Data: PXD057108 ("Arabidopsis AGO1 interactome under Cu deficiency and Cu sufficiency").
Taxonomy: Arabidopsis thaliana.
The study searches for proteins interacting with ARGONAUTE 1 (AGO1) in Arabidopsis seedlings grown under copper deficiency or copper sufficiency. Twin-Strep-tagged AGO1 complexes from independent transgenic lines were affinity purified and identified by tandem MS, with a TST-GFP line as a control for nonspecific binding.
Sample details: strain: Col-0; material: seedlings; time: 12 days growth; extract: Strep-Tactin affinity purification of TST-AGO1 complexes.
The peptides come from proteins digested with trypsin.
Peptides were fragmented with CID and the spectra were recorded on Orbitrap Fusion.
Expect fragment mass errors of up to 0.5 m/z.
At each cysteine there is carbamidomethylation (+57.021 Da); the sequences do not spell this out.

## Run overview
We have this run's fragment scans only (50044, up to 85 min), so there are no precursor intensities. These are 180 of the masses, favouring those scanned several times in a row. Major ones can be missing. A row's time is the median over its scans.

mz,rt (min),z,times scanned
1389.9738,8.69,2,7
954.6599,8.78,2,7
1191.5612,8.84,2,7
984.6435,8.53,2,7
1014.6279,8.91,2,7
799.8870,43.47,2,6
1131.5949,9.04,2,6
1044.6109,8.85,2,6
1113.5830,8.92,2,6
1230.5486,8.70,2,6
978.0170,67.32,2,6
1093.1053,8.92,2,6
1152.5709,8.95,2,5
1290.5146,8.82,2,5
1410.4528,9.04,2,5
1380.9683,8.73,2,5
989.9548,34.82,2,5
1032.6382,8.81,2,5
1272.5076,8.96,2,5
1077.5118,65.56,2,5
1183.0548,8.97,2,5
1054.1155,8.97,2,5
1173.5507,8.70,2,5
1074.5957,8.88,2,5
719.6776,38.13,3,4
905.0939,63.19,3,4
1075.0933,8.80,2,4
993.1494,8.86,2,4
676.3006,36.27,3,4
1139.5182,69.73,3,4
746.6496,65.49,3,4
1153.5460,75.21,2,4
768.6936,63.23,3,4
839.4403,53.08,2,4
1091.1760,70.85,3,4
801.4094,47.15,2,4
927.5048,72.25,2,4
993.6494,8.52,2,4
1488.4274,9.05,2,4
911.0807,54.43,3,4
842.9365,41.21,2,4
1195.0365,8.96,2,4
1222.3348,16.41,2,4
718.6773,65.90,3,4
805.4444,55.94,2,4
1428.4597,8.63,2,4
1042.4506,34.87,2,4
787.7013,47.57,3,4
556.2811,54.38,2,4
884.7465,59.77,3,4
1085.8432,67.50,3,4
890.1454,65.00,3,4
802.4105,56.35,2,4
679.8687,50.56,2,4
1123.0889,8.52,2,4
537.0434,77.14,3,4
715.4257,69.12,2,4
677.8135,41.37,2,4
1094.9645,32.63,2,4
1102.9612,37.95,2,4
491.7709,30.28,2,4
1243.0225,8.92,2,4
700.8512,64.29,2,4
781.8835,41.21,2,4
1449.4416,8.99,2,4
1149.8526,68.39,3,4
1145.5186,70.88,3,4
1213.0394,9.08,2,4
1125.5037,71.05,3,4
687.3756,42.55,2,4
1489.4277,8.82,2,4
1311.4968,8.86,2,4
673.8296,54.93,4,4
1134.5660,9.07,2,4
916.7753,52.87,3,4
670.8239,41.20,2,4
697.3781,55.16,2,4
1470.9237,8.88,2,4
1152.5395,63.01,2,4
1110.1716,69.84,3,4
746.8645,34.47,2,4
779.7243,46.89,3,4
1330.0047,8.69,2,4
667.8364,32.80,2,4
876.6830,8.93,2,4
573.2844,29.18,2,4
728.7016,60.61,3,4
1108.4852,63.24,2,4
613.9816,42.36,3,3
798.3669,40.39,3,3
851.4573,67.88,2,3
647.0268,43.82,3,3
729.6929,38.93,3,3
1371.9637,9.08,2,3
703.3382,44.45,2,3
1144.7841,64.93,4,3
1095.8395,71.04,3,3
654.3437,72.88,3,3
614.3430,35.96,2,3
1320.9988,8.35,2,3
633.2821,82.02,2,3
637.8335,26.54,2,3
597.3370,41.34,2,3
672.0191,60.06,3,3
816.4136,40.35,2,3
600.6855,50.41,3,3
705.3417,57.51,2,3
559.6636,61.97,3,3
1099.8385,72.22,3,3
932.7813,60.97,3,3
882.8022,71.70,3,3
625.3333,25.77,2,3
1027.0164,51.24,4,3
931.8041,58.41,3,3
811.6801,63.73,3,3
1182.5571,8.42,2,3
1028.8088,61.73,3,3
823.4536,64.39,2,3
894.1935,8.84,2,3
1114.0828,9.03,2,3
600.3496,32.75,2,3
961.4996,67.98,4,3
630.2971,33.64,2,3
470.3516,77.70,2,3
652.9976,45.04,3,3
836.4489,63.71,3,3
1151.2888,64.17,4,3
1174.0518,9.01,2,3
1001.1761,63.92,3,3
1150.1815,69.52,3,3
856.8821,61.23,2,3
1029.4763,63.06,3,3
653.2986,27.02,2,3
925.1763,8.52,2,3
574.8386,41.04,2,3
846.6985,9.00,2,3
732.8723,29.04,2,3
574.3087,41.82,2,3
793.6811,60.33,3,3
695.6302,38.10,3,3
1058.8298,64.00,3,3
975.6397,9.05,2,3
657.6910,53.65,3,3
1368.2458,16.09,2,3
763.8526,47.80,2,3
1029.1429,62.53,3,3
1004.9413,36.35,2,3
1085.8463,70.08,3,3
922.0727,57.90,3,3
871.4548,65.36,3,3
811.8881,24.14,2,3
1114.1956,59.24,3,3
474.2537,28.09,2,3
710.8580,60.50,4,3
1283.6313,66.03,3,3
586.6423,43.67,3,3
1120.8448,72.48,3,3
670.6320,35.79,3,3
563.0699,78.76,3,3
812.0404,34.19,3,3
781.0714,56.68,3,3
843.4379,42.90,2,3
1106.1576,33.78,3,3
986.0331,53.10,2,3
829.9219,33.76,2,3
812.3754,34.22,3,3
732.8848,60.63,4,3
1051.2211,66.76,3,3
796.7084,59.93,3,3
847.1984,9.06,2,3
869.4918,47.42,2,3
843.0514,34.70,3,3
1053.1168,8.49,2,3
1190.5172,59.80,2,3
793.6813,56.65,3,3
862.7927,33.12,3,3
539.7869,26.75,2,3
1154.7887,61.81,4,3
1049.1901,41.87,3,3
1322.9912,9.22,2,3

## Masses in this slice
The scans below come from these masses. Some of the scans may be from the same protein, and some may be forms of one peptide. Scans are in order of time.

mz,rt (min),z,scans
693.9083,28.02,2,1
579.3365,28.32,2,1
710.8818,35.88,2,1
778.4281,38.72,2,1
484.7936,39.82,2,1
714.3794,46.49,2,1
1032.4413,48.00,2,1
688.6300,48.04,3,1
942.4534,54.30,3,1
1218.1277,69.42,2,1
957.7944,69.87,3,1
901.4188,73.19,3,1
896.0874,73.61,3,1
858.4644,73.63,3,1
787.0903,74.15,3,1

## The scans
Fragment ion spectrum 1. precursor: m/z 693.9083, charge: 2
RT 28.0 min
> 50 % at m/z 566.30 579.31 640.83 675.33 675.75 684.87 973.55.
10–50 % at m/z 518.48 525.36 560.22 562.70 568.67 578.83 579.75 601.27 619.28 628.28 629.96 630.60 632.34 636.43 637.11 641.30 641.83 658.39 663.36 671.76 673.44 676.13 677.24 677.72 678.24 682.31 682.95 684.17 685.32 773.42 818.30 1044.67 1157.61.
Call: TKIASLQNEVRK [fairly confident]
What each peak is: 579.31 (y10(2+)) | 628.28 (y5-17) | 684.87 (precursor-18(2+)) | 773.42 (y6) | 973.55 (y8) | 1044.67 (y9) | 1157.61 (y10)

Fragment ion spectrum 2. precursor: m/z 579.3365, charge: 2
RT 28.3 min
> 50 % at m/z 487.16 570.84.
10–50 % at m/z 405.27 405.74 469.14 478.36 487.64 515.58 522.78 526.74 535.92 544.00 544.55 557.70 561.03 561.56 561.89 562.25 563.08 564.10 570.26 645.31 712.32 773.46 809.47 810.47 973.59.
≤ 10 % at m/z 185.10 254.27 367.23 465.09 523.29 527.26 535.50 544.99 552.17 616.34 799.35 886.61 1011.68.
Call: IASLQNEVRK [confident]
What each peak is: 185.10 (b2) | 254.27 (b3-18) | 367.23 (b4-18) | 487.16 (y8(2+)) | 522.78 (y9(2+)) | 570.26 (precursor-18(2+)) | 645.31 (y5) | 773.46 (y6) | 886.61 (y7) | 973.59 (y8) | 1011.68 (b9)

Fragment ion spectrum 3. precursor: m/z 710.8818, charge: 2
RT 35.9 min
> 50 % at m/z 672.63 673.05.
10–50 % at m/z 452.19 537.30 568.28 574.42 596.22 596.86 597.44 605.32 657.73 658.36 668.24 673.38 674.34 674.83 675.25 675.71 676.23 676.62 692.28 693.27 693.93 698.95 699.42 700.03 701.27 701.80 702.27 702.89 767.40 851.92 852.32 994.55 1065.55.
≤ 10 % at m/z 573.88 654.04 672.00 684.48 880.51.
Call: AGVKANITENFTR [confident]
What each peak is: 537.30 (y4) | 702.27 (precursor-18(2+)) | 767.40 (y6) | 880.51 (y7) | 994.55 (y8) | 1065.55 (y9)

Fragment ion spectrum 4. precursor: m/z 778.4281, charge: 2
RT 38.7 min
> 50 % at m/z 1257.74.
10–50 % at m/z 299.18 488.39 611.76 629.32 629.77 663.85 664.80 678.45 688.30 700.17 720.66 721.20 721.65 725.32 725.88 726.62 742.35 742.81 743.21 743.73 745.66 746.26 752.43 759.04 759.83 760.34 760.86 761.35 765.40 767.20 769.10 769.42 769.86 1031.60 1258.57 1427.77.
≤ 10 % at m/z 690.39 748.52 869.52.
Call: KAVPEGSQAAESLLR [confident]
What each peak is: 299.18 (b3) | 488.39 (y4) | 629.32 (y12(2+)) | 688.30 (y6) | 769.86 (precursor-18(2+)) | 869.52 (y8-18) | 1031.60 (y10) | 1257.74 (y12) | 1258.57 (y12 M+1) | 1427.77 (y14)

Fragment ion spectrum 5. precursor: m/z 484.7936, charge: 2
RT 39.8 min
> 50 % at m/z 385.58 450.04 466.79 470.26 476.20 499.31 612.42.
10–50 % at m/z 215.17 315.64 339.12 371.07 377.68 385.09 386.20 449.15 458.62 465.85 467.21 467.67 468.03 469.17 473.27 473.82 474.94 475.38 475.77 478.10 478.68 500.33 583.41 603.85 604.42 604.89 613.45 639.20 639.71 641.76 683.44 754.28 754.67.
Call: VDAAIIPAAK [confident]
What each peak is: 215.17 (b2) | 339.12 (b4-18) | 377.68 (y8(2+)) | 386.20 (y4) | 470.26 (b5) | 475.77 (precursor-18(2+)) | 499.31 (y5) | 500.33 (y5 M+1) | 583.41 (b6) | 612.42 (y6) | 613.45 (y6 M+1) | 683.44 (y7) | 754.67 (y8)

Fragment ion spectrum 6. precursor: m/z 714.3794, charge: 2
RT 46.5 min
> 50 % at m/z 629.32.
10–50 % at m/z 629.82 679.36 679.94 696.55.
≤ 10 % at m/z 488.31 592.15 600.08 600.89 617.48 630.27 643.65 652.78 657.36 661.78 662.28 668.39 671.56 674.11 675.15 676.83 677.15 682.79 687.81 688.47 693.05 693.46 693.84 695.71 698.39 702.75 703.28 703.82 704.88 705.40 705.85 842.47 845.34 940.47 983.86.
Against scan 4, this peptide measures about 128.10 Da lighter. The peaks in common include that scan's y4, y6 and y12(2+).
Call: AVPEGSQAAESLLR [fairly confident]
What each peak is: 488.31 (y4) | 617.48 (y5) | 629.32 (y12(2+)) | 688.47 (y6) | 705.40 (precursor-18(2+)) | 940.47 (b10)

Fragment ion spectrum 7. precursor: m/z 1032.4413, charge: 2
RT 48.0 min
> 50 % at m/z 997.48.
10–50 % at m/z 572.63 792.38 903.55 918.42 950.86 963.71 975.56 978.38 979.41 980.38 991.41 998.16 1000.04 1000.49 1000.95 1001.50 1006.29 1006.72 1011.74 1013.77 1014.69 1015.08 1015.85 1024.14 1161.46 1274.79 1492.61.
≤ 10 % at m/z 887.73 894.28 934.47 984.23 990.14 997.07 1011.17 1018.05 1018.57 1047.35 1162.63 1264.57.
Call: YNCTNHINSCIDSYFR [fairly confident]
What each peak is: 572.63 (y4 or y9-18(2+)) | 894.28 (y14(2+)) | 903.55 (b7) | 1000.49 (b8-17) | 1047.35 (y8) | 1161.46 (y9) | 1162.63 (y9 M+1) | 1264.57 (b10) | 1274.79 (y10) | 1492.61 (b12)

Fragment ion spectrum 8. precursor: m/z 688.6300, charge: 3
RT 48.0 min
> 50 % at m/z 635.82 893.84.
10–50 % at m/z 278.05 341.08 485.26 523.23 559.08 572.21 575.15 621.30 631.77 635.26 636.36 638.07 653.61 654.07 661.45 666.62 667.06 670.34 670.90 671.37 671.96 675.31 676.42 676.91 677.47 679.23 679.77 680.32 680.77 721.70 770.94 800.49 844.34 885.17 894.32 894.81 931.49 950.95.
Call: YNCTNHINSCIDSYFR [fairly confident]
What each peak is: 278.05 (b2) | 485.26 (y3) | 572.21 (y4) | 635.26 (b5-18) | 638.07 (y10(2+)) | 670.34 (y5-17) | 800.49 (y6) | 893.84 (y14(2+)) | 950.95 (y15(2+))

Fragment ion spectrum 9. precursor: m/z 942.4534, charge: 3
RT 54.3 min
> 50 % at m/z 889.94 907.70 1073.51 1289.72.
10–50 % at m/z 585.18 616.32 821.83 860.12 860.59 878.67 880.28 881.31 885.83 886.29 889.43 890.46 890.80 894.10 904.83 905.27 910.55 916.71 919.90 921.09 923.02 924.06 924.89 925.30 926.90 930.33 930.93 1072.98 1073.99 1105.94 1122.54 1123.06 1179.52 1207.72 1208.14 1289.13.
Call: FTYGLVMEEITTRDESSHIAANGQR [fairly confident]
What each peak is: 616.32 (y6) | 821.83 (y15(2+)) | 860.12 (y23(3+)) | 878.67 (y16(2+)) | 1072.98 (y19(2+)) | 1105.94 (b19(2+)) | 1122.54 (y20(2+)) | 1179.52 (y21(2+)) | 1207.72 (y22(2+)) | 1289.13 (y23(2+))

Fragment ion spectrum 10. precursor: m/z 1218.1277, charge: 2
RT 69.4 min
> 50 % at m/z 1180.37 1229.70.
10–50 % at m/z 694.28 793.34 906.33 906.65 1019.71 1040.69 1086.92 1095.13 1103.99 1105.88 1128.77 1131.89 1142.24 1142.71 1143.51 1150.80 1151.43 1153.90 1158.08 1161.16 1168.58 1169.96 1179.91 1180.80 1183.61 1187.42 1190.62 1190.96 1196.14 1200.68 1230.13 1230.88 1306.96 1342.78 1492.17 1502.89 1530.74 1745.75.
Call: LIEYATNQCLPLILVCSSGGAR [fairly confident]
What each peak is: 694.28 (y7) | 793.34 (y8) | 906.65 (y9) | 1019.71 (y10) | 1040.69 (y19(2+)) | 1229.70 (y12) | 1342.78 (y13) | 1502.89 (y14)

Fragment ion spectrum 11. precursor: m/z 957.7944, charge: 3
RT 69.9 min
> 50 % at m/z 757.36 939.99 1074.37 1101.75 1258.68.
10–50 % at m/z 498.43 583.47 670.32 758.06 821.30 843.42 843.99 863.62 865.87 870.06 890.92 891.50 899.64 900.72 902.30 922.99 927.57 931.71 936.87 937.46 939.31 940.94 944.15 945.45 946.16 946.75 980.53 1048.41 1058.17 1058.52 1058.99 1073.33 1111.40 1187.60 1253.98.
Call: GKGGLASGQGTDASQVQAALDMASSFASMK [fairly confident]
What each peak is: 583.47 (y5) | 670.32 (y6) | 757.36 (y7) | 899.64 (b20(2+)) | 1058.17 (b23(2+)) | 1074.37 (y10) | 1101.75 (b24(2+)) | 1187.60 (y11 or b14) | 1253.98 (b27(2+)) | 1258.68 (y12)

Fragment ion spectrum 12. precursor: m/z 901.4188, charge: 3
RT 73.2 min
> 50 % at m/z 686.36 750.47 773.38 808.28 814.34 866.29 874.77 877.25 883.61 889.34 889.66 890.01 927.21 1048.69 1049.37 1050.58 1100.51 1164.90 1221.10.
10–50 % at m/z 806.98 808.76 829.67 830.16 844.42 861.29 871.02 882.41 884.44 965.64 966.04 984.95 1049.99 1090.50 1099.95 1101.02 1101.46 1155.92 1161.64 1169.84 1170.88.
Call: GGLASGQGTDASQVQAALDMASSFASM(+15.99)K [tentative]
What each peak is: 686.36 (y6) | 750.47 (b17(2+)) | 773.38 (y7) | 806.98 (b18(2+)) | 844.42 (y8 or b10) | 965.64 (b21(2+)) | 1090.50 (y10) | 1161.64 (b25(2+))

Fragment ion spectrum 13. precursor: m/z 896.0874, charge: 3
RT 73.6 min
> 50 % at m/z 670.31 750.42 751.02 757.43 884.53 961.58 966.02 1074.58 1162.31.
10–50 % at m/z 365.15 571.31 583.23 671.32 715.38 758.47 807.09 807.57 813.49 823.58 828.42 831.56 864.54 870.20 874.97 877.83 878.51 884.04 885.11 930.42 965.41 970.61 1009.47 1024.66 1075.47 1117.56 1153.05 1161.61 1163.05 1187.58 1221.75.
Against scan 11, this peptide measures about 185.12 Da lighter. Recurring here: that scan's y5, y6, y7 and y10. Moved by the same mass, divided by the ion's charge: that scan's b20(2+) to 807.09 (b18(2+) here), b23(2+) to 965.41 (b21(2+) here), b27(2+) to 1161.61 (b25(2+) here).
Call: GGLASGQGTDASQVQAALDMASSFASMK [fairly confident]
What each peak is: 365.15 (y3) | 571.31 (b7) | 583.23 (y5) | 670.31 (y6) | 671.32 (y6 M+1) | 750.42 (b17(2+)) | 757.43 (y7) | 758.47 (y7 M+1) | 807.09 (b18(2+)) | 828.42 (y8) | 864.54 (b19(2+)) | 930.42 (b20(2+)) | 965.41 (b21(2+)) | 970.61 (y19-18(2+)) | 1074.58 (y10) | 1075.47 (y10 M+1) | 1161.61 (b25(2+)) | 1187.58 (y11)

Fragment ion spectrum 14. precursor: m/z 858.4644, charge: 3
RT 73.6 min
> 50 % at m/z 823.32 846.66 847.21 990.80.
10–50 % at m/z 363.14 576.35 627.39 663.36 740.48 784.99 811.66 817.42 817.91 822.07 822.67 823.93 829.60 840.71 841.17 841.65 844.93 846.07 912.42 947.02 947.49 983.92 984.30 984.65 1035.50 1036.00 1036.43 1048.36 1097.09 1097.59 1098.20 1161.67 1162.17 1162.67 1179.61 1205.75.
Call: SDQFKPLDVTEWLTTALGPLKGR as its M+1 isotope [fairly confident]
What each peak is: 627.39 (y6) | 740.48 (y7) | 811.66 (y8) | 912.42 (y9) | 983.92 (y18(2+)) | 1048.36 (y19(2+)) | 1098.20 (b20-18(2+)) | 1162.17 (b21-18(2+))

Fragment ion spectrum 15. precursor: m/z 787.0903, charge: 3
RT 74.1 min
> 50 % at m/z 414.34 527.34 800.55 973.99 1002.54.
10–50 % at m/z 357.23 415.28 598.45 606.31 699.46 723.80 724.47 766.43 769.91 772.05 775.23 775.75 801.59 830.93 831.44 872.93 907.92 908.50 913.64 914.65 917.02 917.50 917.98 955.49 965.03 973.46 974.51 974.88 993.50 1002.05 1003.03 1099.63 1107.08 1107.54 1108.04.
Call: SDQFKPLDVTEWLTTALGPLK [confident]
What each peak is: 357.23 (y3) | 414.34 (y4) | 415.28 (y4 M+1) | 527.34 (y5) | 598.45 (y6) | 606.31 (b5) | 699.46 (y7) | 723.80 (b12(2+)) | 800.55 (y8) | 801.59 (y8 M+1) | 830.93 (b14(2+)) | 872.93 (b15-17(2+) or b15-18(2+)) | 913.64 (y9) | 914.65 (y9 M+1) | 917.02 (b16(2+)) | 973.99 (b17(2+)) | 993.50 (b18-17(2+) or b18-18(2+)) | 1002.05 (b18(2+)) | 1099.63 (y10) | 1107.54 (b20(2+))

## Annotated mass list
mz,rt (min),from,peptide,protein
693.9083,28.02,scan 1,TKIASLQNEVRK,ALATS
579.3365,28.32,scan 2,IASLQNEVRK,ALATS
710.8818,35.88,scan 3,AGVKANITENFTR,TOC75-3
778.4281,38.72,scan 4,KAVPEGSQAAESLLR,accD
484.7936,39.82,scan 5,VDAAIIPAAK,ALATS
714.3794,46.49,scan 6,AVPEGSQAAESLLR,accD
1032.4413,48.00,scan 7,YNCTNHINSCIDSYFR,accD
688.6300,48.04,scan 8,YNCTNHINSCIDSYFR,accD
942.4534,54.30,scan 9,FTYGLVMEEITTRDESSHIAANGQR,TOC75-3
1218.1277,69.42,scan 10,LIEYATNQCLPLILVCSSGGAR,accD
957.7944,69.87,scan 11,GKGGLASGQGTDASQVQAALDMASSFASMK,ALATS
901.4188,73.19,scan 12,GGLASGQGTDASQVQAALDMASSFASM(+15.99)K (uncertain),"ALATS, if the peptide is right"
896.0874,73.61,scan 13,GGLASGQGTDASQVQAALDMASSFASMK,ALATS
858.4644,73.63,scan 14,SDQFKPLDVTEWLTTALGPLKGR as its M+1 isotope,ALATS
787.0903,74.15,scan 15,SDQFKPLDVTEWLTTALGPLK,ALATS

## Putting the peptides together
- Scans 1, 2, 5, 11, 13, 14 and 15: 7 peptides of Alanine--tRNA ligase (ALATS, P36428). These scans cover residues 838-847, 853-864, 946-968 and 972-1001 of its 1003 residues. Scan 12 may belong here too.
- Scans 3 and 9: 2 peptides of Protein TOC75-3, chloroplastic (TOC75-3, Q9STE8). These scans cover residues 563-575 and 579-603 of its 818 residues.
- Scans 4, 6, 7, 8 and 10: 4 peptides of Acetyl-coenzyme A carboxylase carboxyl transferase subunit beta, chloroplastic (accD, P56765). These scans cover residues 148-163, 347-368 and 442-456 of its 488 residues.